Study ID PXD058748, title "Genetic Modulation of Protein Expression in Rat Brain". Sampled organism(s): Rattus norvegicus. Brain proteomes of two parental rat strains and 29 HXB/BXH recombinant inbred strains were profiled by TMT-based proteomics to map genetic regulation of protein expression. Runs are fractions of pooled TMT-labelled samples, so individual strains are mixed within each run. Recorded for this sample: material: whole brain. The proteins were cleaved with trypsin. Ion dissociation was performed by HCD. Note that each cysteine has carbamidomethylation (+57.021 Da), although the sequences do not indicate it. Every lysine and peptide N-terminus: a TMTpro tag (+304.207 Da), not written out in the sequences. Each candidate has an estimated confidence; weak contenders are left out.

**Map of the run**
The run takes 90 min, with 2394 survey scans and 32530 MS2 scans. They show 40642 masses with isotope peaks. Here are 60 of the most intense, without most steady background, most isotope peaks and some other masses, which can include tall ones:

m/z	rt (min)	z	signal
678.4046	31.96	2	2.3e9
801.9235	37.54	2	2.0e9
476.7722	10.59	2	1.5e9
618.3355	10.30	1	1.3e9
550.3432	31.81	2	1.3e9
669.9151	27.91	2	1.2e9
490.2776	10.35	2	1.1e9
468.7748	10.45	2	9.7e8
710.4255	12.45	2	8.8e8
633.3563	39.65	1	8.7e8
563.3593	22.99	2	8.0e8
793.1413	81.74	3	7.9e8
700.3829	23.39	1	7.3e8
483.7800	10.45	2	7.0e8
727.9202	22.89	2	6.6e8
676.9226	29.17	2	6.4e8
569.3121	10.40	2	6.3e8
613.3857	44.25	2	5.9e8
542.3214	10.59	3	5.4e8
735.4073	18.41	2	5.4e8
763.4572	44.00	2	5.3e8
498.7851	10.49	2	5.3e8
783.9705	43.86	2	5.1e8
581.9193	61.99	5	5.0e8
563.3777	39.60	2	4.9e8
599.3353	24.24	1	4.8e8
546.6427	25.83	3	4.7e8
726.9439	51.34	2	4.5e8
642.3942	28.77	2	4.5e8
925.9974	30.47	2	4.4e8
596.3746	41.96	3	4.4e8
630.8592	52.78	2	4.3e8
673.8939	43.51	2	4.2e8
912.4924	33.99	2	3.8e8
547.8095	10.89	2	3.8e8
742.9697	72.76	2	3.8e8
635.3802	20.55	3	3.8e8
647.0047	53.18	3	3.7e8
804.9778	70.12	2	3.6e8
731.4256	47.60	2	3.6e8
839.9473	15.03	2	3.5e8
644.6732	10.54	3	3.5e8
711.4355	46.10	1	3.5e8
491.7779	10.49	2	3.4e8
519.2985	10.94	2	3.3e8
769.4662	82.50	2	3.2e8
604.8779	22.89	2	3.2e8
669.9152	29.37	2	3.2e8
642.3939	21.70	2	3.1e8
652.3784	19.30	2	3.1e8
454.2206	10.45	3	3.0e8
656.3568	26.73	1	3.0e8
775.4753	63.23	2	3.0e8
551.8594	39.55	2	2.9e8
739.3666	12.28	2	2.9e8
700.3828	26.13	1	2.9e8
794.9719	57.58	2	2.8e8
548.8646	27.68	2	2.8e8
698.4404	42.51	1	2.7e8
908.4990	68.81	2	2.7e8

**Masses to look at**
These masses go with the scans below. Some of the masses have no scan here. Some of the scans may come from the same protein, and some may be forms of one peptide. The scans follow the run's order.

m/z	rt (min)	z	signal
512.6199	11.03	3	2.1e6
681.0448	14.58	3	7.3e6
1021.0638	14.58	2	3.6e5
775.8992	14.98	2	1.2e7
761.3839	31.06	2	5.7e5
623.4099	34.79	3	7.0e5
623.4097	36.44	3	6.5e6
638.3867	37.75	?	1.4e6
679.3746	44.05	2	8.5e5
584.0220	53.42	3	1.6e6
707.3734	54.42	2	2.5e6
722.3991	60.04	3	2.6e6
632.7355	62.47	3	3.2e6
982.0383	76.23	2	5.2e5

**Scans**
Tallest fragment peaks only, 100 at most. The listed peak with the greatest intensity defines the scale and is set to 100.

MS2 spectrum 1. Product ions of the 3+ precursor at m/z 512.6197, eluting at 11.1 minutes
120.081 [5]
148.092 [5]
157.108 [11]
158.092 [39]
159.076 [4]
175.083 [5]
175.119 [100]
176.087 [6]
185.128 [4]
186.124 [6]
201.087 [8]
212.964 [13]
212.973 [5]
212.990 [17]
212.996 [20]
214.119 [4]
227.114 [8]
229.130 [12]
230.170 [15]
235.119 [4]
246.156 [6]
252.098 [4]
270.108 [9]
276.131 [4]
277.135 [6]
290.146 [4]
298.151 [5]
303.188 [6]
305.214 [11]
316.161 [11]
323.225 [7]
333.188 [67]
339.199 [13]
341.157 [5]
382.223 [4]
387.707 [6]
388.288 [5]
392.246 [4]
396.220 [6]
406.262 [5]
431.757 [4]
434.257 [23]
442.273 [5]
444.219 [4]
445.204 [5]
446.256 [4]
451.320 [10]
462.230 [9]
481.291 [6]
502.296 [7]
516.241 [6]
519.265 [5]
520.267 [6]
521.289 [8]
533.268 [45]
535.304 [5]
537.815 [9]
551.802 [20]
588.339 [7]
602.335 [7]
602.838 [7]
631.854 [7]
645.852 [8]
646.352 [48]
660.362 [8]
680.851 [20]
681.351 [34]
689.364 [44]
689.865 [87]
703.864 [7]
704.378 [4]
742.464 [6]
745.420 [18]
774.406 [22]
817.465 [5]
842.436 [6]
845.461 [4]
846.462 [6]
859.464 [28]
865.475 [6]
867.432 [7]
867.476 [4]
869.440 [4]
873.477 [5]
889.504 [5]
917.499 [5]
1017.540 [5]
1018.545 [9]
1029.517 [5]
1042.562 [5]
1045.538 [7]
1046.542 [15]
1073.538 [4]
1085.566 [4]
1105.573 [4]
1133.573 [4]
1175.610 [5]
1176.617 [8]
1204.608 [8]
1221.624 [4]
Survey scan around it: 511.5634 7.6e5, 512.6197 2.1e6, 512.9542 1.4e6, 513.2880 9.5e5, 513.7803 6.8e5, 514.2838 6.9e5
Candidate peptides: {"ESRNVLAESAR": 0.99}
Source protein: ES1 protein homolog, mitochondrial (P56571)
Peak labels:
175.119,y1
246.156,y2
333.188,y3
462.230,y4
533.268,y5
646.352,y6
745.420,y7
859.464,y8
551.802,y10++
434.257,b1
521.289,b2
339.199,b3++
396.220,b4++
502.296,b6++
537.815,b7++
602.335,b8++
645.852,b9++
157.108,y1-H2O
158.092,y1-NH3
229.130,y2-NH3
316.161,y3-NH3
444.219,y4-H2O
445.204,y4-NH3
516.241,y5-NH3
842.436,y8-NH3
1085.566,y10-NH3
660.362,b3-NH3
774.406,b4-NH3
387.707,b4-NH3++
873.477,b5-NH3
406.262,a1
159.076,int SA
185.128,int LA
186.124,int NV-CO
201.087,int AE
214.119,int NV
305.214,cleaved tag
602.838,b8++ isotope

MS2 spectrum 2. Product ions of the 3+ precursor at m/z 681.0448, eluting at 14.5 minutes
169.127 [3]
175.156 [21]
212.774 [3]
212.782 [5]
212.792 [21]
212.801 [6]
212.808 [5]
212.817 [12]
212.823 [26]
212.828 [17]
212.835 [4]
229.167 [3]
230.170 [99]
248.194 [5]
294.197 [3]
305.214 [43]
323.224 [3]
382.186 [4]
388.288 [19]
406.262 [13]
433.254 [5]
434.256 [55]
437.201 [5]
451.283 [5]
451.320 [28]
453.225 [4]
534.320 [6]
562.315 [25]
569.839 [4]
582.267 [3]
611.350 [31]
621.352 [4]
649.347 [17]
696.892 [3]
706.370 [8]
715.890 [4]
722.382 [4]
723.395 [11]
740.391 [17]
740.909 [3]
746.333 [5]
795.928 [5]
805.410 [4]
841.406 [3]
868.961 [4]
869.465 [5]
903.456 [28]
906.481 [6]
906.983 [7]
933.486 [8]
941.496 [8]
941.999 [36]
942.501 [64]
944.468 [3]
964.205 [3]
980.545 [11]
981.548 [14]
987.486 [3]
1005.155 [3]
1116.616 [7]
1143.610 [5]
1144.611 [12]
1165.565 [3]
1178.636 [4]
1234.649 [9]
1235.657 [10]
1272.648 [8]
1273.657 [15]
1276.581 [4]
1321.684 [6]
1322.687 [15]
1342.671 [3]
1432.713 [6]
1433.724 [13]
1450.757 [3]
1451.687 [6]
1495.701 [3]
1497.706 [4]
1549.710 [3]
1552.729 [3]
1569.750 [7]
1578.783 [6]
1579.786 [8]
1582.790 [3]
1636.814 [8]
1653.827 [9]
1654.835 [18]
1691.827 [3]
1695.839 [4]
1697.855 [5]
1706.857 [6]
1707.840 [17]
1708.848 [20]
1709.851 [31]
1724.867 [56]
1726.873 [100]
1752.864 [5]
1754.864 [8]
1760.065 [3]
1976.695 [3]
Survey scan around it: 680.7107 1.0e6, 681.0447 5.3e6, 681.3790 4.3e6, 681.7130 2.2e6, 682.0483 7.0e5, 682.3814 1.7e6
Candidate peptides: {"EQSGKYECK": 0.99}
Source protein: Limbic system-associated membrane protein (Lsamp, Q62813)
Peak labels:
451.320,y1
611.350,y2
740.391,y3
903.456,y4
696.892,y6++
434.256,b1
562.315,b2
649.347,b3
706.370,b4
569.839,b5++
715.890,b7++
722.382,y3-H2O
795.928,y8-NH3++
406.262,a1
534.320,a2
621.352,a3
305.214,cleaved tag

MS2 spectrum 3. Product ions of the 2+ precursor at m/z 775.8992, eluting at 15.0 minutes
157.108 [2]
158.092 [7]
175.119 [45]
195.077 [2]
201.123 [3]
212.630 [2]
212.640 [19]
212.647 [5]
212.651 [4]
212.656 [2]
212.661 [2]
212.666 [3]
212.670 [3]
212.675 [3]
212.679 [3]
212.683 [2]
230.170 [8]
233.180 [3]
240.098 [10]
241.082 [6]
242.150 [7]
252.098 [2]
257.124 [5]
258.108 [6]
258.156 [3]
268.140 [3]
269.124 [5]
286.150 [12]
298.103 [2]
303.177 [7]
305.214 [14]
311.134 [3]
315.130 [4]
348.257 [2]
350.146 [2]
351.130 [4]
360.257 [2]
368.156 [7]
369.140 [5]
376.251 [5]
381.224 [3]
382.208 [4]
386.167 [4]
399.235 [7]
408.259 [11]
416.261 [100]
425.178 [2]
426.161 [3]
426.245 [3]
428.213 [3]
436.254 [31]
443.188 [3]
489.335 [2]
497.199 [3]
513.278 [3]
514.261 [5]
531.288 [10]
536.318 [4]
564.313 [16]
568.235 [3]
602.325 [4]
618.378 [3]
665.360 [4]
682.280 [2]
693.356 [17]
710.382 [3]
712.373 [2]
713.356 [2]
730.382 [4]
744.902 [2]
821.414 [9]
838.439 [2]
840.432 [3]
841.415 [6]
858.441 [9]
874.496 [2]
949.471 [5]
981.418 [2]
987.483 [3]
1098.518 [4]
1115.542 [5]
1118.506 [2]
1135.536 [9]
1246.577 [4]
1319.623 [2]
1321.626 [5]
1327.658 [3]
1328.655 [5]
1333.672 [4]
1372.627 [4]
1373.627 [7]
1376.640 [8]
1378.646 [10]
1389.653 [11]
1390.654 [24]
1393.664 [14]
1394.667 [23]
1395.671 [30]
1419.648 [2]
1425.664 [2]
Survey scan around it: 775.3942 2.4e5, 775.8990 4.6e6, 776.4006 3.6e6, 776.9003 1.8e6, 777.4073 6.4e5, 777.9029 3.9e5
Candidate peptides: {"MQEQQADLQR": 0.99}
Source protein: Dynactin subunit 1 (Dctn1, P28023)
Peak labels:
175.119,y1
303.177,y2
416.261,y3
531.288,y4
602.325,y5
730.382,y6
858.441,y7
987.483,y8
1115.542,y9
436.254,b1
564.313,b2
693.356,b3
821.414,b4
949.471,b5
1135.536,b7
157.108,y1-H2O
158.092,y1-NH3
286.150,y2-NH3
399.235,y3-NH3
513.278,y4-H2O
514.261,y4-NH3
712.373,y6-H2O
713.356,y6-NH3
840.432,y7-H2O
841.415,y7-NH3
1098.518,y9-NH3
1118.506,b7-NH3
408.259,a1
536.318,a2
665.360,a3
240.098,int QE-H2O
242.150,int LQ
257.124,int QQ
258.108,int QE
315.130,int QAD
368.156,int QEQ-H2O
386.167,int QEQ
428.213,int QADL
443.188,int QQAD
305.214,cleaved tag

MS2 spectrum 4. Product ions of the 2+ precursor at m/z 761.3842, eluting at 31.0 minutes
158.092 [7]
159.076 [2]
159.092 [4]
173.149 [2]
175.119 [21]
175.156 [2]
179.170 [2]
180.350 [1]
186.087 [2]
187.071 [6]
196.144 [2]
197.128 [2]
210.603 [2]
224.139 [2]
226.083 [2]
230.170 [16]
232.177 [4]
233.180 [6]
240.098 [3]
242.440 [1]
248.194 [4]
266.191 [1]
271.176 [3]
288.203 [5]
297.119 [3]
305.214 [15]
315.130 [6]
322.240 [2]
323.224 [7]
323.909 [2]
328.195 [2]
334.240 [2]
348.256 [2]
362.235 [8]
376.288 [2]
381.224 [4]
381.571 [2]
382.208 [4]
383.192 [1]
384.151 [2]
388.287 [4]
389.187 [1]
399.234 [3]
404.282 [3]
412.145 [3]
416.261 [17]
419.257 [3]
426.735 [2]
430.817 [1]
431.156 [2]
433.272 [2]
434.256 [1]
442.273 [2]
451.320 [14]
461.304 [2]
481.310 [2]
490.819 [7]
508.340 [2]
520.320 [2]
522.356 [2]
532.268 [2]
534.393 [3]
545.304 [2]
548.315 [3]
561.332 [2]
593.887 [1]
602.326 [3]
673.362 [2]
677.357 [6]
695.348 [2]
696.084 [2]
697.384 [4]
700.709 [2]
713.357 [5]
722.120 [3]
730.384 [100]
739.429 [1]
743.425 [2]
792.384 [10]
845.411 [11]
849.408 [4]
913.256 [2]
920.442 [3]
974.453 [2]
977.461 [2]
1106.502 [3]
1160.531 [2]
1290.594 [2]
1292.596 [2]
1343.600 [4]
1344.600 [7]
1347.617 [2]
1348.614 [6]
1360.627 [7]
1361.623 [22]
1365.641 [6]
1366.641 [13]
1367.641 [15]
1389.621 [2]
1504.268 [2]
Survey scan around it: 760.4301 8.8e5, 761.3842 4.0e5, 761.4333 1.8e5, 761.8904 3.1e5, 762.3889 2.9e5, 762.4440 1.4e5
Candidate peptides: {"GWEDGAGEQLR": 0.99}
Source protein: Coiled-coil domain containing 9 (Ccdc9, M0RA86)
Peak labels:
175.119,y1
288.203,y2
416.261,y3
545.304,y4
602.326,y5
673.362,y6
730.384,y7
845.411,y8
974.453,y9
1160.531,y10
362.235,b1
548.315,b2
677.357,b3
792.384,b4
849.408,b5
920.442,b6
977.461,b7
1106.502,b8
158.092,y1-NH3
271.176,y2-NH3
399.234,y3-NH3
713.357,y7-NH3
334.240,a1
520.320,a2
159.076,int GE-CO
186.087,int GAG
187.071,int GE
297.119,int GEQ-H2O
315.130,int GEQ
431.156,int WED
159.092,imm(W)
305.214,cleaved tag

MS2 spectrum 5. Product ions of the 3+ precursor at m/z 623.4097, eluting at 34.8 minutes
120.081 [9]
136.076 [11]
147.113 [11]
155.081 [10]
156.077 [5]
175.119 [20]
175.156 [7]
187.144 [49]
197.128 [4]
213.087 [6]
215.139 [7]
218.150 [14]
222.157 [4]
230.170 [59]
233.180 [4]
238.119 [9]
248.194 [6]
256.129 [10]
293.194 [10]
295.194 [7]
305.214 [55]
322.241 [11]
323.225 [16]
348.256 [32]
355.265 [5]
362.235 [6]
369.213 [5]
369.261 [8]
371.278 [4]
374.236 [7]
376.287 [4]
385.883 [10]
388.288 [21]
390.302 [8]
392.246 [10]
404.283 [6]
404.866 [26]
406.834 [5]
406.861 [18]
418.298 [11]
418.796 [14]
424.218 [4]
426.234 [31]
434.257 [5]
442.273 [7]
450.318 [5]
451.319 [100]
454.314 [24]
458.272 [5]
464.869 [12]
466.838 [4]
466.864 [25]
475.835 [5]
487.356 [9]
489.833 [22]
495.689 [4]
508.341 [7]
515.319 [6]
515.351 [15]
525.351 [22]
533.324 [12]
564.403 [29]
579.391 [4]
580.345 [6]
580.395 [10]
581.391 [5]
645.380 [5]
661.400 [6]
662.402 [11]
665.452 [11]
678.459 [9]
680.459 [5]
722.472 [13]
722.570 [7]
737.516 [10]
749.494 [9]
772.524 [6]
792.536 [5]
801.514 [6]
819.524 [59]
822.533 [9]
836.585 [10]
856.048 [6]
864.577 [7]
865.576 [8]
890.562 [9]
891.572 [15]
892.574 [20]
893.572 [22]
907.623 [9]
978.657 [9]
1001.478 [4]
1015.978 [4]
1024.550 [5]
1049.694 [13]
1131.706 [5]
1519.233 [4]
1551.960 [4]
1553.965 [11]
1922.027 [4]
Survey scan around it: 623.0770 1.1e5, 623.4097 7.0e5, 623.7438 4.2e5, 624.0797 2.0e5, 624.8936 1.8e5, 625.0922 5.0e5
Candidate peptides: {"KVAAAPGTLK": 0.99}
Source protein: Large ribosomal subunit protein uL30 (rCG_30479, A6JFB7)
Peak labels:
451.319,y1
564.403,y2
665.452,y3
722.472,y4
819.524,y5
890.562,y6
1131.706,y9
737.516,b1
369.261,b1++
836.585,b2
418.796,b2++
907.623,b3
454.314,b3++
978.657,b4
489.833,b4++
1049.694,b5
525.351,b5++
801.514,y5-H2O
238.119,int PGT-H2O
256.129,int PGT
369.213,int PGTL
305.214,cleaved tag

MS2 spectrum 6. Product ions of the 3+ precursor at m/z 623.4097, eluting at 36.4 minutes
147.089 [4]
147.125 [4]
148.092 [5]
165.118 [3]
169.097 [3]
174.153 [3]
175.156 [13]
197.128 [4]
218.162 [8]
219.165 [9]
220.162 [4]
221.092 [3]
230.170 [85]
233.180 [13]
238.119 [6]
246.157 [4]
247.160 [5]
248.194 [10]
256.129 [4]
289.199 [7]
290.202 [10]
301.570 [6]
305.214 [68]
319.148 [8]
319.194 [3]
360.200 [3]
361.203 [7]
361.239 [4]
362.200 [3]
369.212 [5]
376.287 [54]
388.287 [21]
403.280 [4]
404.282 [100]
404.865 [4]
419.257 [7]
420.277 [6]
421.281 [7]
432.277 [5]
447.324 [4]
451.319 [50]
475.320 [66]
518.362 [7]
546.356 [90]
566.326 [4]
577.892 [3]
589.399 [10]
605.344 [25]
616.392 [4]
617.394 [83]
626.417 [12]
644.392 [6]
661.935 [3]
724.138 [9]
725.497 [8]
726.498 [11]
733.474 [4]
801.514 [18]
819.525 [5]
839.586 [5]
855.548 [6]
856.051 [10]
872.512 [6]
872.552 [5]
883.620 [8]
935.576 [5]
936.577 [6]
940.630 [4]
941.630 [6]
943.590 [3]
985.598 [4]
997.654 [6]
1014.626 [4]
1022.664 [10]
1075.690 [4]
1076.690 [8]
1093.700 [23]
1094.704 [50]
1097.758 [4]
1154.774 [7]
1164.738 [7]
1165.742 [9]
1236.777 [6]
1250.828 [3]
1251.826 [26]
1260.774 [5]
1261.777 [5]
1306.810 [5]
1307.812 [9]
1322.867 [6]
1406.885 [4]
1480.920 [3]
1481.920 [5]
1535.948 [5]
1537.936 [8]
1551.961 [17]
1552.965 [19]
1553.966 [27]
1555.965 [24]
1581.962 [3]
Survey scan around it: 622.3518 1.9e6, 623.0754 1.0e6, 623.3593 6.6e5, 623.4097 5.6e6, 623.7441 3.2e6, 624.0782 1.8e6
Candidate peptides: {"VAAAPGTLKK": 0.99}
Source protein: Large ribosomal subunit protein uL30 (rCG_30479, A6JFB7)
Peak labels:
451.319,y1
883.620,y2
1097.758,y4
1154.774,y5
577.892,y5++
1251.826,y6
626.417,y6++
1322.867,y7
661.935,y7++
404.282,b1
475.320,b2
546.356,b3
617.394,b4
872.512,b7
985.598,b8
376.287,a1
447.324,a2
518.362,a3
589.399,a4
169.097,int AP
238.119,int PGT-H2O
256.129,int PGT
369.212,int PGTL
801.514,int PGTLK
305.214,cleaved tag

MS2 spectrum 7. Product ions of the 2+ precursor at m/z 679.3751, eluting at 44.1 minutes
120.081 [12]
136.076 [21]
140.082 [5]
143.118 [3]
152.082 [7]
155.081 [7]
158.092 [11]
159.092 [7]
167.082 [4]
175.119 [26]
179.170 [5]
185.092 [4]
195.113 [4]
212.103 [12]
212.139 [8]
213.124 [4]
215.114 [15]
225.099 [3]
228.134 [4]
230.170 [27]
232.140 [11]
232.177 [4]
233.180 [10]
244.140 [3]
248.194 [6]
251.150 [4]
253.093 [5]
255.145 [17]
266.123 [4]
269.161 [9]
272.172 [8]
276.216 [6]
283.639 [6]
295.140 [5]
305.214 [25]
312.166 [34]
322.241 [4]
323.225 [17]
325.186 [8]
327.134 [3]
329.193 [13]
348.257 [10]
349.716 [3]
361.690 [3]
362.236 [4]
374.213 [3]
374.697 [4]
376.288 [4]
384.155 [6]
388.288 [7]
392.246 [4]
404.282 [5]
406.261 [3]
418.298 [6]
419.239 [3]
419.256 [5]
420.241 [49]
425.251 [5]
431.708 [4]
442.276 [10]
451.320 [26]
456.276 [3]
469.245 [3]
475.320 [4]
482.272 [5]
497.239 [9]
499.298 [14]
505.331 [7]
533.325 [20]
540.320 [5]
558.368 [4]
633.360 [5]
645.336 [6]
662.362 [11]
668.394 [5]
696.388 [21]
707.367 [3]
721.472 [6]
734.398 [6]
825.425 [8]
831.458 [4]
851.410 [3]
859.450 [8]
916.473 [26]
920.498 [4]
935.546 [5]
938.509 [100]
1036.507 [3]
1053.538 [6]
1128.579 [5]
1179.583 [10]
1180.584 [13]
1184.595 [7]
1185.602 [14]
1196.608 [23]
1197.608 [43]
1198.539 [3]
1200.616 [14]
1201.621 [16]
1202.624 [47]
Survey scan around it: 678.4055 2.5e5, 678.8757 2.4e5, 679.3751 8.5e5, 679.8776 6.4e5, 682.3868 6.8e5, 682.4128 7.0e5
Candidate peptides: {"DIYYGIGPR": 0.99}
Source protein: heparosan-N-sulfate-glucuronate 5-epimerase (Glce, A6J572)
Peak labels:
175.119,y1
272.172,y2
329.193,y3
442.276,y4
499.298,y5
662.362,y6
825.425,y7
938.509,y8
420.241,b1
533.325,b2
696.388,b3
859.450,b4
916.473,b5
158.092,y1-NH3
255.145,y2-NH3
312.166,y3-NH3
425.251,y4-NH3
482.272,y5-NH3
645.336,y6-NH3
392.246,a1
505.331,a2
668.394,a3
831.458,a4
155.081,int GP
228.134,int GIG
325.186,int GIGP
327.134,int YY
384.155,int YYG
497.239,int IYYG
136.076,imm(Y)
305.214,cleaved tag

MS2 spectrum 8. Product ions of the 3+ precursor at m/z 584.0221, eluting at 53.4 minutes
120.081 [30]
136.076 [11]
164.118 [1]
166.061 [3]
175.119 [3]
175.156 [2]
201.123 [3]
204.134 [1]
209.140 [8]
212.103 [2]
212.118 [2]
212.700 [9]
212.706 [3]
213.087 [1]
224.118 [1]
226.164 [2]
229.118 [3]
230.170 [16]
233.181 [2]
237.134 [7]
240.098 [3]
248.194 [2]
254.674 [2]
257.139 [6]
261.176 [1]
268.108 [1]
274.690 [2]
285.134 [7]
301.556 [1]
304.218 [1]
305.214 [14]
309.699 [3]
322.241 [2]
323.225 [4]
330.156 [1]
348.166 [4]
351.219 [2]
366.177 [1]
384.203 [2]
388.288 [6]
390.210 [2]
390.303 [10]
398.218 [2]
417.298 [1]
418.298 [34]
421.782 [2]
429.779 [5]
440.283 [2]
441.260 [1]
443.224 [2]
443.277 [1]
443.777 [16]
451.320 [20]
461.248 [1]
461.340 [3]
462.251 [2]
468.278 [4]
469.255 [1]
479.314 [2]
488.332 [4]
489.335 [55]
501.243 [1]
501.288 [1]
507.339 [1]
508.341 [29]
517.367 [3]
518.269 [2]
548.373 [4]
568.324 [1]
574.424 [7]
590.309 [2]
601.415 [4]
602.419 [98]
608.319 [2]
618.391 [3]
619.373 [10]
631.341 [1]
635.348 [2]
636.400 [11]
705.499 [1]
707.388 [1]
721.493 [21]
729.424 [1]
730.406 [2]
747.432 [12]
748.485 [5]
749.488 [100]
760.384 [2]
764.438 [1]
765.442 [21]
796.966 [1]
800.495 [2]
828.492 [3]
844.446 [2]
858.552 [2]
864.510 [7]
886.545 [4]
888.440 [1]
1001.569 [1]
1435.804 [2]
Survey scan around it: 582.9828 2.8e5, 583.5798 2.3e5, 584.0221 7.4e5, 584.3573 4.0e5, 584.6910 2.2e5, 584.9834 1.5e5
Candidate peptides: {"LALFHVEQGK": 0.99}
Source protein: Isoaspartyl peptidase/L-asparaginase (Asrgl1, Q8VI04)
Peak labels:
451.320,y1
226.164,y1++
508.341,y2
254.674,y2++
636.400,y3
765.442,y4
864.510,y5
1001.569,y6
501.288,y6++
418.298,b1
489.335,b2
602.419,b3
749.488,b4
886.545,b5
443.777,b5++
618.391,y3-H2O
619.373,y3-NH3
747.432,y4-H2O
390.303,a1
461.340,a2
574.424,a3
721.493,a4
858.552,a5
201.123,int VE-CO
209.140,int HV-CO
229.118,int VE
237.134,int HV
257.139,int FH-CO
285.134,int FH
348.166,int HVE-H2O
366.177,int HVE
384.203,int FHV
398.218,int LFH
469.255,int ALFH
120.081,imm(F)
305.214,cleaved tag

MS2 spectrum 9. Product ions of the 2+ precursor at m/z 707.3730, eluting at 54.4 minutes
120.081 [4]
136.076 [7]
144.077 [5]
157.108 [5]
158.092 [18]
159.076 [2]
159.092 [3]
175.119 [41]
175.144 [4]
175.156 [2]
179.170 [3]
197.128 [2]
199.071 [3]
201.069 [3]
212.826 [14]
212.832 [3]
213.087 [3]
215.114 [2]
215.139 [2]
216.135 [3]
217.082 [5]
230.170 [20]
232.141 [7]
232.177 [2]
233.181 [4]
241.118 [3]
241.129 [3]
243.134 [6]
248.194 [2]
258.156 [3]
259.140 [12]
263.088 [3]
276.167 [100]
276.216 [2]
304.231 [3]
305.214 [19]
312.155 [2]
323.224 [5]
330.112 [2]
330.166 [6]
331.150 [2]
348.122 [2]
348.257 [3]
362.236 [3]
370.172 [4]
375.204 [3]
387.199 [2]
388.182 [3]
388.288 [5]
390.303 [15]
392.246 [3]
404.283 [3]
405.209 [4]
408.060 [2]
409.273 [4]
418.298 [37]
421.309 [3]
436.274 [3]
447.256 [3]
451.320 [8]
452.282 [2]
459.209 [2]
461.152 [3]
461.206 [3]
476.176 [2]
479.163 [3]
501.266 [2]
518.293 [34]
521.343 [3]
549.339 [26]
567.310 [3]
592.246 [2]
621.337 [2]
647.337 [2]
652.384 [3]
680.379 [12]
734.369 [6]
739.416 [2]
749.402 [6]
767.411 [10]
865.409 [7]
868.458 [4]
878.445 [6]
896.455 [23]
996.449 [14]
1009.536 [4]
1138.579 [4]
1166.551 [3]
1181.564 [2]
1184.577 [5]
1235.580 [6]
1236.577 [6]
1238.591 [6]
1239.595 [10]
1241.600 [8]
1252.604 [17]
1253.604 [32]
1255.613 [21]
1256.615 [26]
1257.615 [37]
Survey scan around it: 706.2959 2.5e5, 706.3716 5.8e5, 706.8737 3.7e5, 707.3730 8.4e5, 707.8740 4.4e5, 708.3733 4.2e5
Candidate peptides: {"LMMSELETR": 0.99}
Source protein: Adenylate kinase 4, mitochondrial (Ak4, Q9WUS0)
Peak labels:
175.119,y1
276.167,y2
405.209,y3
518.293,y4
647.337,y5
734.369,y6
865.409,y7
996.449,y8
418.298,b1
549.339,b2
680.379,b3
767.411,b4
896.455,b5
1009.536,b6
1138.579,b7
157.108,y1-H2O
158.092,y1-NH3
258.156,y2-H2O
259.140,y2-NH3
387.199,y3-H2O
388.182,y3-NH3
501.266,y4-NH3
749.402,b4-H2O
878.445,b5-H2O
390.303,a1
521.343,a2
652.384,a3
739.416,a4
868.458,a5
199.071,int SE-H2O
215.139,int EL-CO
217.082,int SE
243.134,int EL
263.088,int MM
312.155,int SEL-H2O
330.112,int MSE-H2O
330.166,int SEL
348.122,int MSE
459.209,int SELE
461.206,int MSEL
479.163,int MMSE
305.214,cleaved tag

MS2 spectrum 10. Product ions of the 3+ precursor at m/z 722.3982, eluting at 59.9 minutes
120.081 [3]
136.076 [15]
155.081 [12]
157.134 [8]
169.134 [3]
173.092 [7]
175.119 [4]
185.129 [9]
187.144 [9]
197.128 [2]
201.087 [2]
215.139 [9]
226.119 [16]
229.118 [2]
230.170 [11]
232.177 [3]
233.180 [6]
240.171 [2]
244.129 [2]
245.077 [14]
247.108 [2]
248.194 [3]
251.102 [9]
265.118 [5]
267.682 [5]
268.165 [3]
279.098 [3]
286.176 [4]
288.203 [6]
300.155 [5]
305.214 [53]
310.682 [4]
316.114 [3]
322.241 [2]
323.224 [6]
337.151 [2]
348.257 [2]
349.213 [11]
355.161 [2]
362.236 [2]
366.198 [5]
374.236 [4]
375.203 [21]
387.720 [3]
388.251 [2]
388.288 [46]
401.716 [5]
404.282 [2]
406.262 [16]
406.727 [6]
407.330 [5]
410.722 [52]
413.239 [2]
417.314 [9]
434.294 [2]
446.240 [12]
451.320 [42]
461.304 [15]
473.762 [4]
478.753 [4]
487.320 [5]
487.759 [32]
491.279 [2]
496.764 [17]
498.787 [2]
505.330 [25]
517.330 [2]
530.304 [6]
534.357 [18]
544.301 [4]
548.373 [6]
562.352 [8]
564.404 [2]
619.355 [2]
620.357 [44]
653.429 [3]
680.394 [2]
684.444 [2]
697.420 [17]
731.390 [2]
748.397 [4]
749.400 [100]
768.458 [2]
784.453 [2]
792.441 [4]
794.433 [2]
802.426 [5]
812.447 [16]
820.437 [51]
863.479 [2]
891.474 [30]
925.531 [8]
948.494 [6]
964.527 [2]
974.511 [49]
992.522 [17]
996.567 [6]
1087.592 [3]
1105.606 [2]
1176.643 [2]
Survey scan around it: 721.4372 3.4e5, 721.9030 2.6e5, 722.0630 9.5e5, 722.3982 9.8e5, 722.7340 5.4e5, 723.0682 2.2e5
Candidate peptides: {"TVDEAATLALDYM[Oxidation]K": 0.90}
Source protein: Isoaspartyl peptidase/L-asparaginase (Asrgl1, Q8VI04)
Peak labels:
451.320,y1
406.262,b1
505.330,b2
620.357,b3
749.400,b4
820.437,b5
891.474,b6
992.522,b7
1105.606,b8
1176.643,b9
434.294,y1-NH3
534.357,y2-CH4SO
697.420,y3-CH4SO
812.447,y4-CH4SO
925.531,y5-CH4SO
996.567,y6-CH4SO
487.320,b2-H2O
731.390,b4-H2O
802.426,b5-H2O
974.511,b7-H2O
1087.592,b8-H2O
792.441,a5
863.479,a6
964.527,a7
226.119,int AAT-H2O
244.129,int AAT
268.165,int ATL-H2O
286.176,int ATL
300.155,int ALD
316.114,int DEA
413.239,int LALD
136.076,imm(Y)
305.214,cleaved tag

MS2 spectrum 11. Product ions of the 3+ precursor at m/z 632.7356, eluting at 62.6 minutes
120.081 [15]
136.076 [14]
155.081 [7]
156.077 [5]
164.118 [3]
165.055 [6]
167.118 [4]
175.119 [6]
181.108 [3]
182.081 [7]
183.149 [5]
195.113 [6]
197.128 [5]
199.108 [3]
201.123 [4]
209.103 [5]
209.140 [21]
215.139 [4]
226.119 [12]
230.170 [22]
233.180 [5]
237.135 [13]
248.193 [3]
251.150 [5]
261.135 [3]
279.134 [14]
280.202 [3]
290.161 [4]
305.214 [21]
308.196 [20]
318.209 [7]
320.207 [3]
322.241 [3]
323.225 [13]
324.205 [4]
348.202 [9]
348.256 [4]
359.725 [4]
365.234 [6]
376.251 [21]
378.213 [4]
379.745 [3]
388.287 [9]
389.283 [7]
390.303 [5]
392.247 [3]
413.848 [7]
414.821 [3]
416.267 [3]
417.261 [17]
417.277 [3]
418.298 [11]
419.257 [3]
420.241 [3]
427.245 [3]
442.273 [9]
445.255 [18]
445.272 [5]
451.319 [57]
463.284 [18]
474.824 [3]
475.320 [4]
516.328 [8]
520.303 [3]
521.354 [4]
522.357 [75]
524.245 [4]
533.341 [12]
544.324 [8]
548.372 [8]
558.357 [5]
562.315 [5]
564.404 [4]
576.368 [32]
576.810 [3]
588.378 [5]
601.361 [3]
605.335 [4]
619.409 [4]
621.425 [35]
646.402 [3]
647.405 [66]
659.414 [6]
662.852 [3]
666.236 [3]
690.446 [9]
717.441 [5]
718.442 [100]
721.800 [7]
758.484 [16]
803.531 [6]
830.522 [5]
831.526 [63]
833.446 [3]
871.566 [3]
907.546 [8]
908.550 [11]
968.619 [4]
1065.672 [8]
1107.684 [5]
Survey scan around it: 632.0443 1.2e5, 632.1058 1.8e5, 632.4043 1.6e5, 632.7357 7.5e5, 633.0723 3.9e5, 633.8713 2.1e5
Candidate peptides: {"ASLAALPPLHVAK": 0.99}
Source protein: Dynactin subunit 1 (Dctn1, P28023)
Peak labels:
451.319,y1
522.357,y2
621.425,y3
758.484,y4
379.745,y4++
871.566,y5
968.619,y6
1065.672,y7
533.341,y7++
376.251,b1
463.284,b2
576.368,b3
647.405,b4
718.442,b5
831.526,b6
445.272,b2-H2O
558.357,b3-H2O
348.256,a1
548.372,a3
619.409,a4
690.446,a5
803.531,a6
167.118,int PP-CO
195.113,int PP
201.123,int SL
209.140,int HV-CO
237.135,int HV
251.150,int LH
308.196,int LPP
348.202,int PLH
445.255,int PPLH
544.324,int PPLHV
305.214,cleaved tag

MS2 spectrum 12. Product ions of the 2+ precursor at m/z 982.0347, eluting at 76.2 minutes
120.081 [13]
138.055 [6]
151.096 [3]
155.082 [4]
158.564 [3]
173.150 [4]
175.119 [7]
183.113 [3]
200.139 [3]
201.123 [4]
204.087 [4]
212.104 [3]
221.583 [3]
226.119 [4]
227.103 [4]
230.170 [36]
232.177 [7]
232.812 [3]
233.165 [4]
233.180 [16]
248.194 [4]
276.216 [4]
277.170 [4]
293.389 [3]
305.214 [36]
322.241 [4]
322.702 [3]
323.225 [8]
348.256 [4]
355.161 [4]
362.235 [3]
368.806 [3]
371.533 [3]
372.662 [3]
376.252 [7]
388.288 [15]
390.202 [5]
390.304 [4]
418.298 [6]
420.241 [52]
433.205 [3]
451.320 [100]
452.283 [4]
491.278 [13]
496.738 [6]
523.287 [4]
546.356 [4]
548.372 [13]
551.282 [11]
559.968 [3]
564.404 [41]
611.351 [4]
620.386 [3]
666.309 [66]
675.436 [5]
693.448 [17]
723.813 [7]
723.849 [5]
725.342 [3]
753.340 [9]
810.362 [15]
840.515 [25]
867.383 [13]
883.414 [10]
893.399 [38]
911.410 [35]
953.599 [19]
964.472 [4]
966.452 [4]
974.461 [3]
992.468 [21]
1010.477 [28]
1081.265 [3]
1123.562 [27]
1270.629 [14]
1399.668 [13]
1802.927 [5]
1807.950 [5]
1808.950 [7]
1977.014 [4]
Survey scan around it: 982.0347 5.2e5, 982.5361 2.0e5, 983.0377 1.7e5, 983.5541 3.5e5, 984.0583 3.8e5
Candidate peptides: {"DMDSGTVLFEIK": 0.99}
Source protein: Protein unc-119 homolog A (Unc119, Q62885)
Peak labels:
451.320,y1
564.404,y2
693.448,y3
840.515,y4
953.599,y5
420.241,b1
551.282,b2
666.309,b3
753.340,b4
810.362,b5
911.410,b6
1010.477,b7
1123.562,b8
1270.629,b9
1399.668,b10
675.436,y3-H2O
893.399,b6-H2O
992.468,b7-H2O
523.287,a2
725.342,a4
883.414,a6
183.113,int TV-H2O
201.123,int TV
390.202,int LFE
120.081,imm(F)
305.214,cleaved tag

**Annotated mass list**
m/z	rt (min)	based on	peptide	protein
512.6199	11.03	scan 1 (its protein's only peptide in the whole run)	ESRNVLAESAR	ES1 protein homolog, mitochondrial (P56571) (rests on one peptide)
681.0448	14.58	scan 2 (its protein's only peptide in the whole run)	EQSGKYECK	Lsamp (rests on one peptide)
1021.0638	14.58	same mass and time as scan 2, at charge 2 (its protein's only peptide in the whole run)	EQSGKYECK	Lsamp (rests on one peptide)
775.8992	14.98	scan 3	MQEQQADLQR	Dctn1
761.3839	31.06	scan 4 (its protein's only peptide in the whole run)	GWEDGAGEQLR	Ccdc9 (rests on one peptide)
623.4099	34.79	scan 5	KVAAAPGTLK	Large ribosomal subunit protein uL30 (A6JFB7)
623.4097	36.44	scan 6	VAAAPGTLKK	Large ribosomal subunit protein uL30 (A6JFB7)
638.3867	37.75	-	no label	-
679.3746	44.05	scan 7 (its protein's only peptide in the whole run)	DIYYGIGPR	Glce (rests on one peptide)
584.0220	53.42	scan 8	LALFHVEQGK	Asrgl1
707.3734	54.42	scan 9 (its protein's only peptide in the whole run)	LMMSELETR	Ak4 (rests on one peptide)
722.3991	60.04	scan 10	TVDEAATLALDYM[Oxidation]K	Asrgl1
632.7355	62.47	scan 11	ASLAALPPLHVAK	Dctn1
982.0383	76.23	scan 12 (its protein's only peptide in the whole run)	DMDSGTVLFEIK	Unc119 (rests on one peptide)

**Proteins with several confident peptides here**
- Scans 3 and 11: 2 peptides of Dynactin subunit 1 (Dctn1, P28023). These scans cover residues 265-274 and 1120-1132 of its 1280 residues.
- Scans 5 and 6: 2 peptides of Large ribosomal subunit protein uL30 (rCG_30479, A6JFB7). These scans cover residues 10-20 of its 268 residues.
- Scans 8 and 10: 2 peptides of Isoaspartyl peptidase/L-asparaginase (Asrgl1, Q8VI04). These scans cover residues 256-279 of its 333 residues.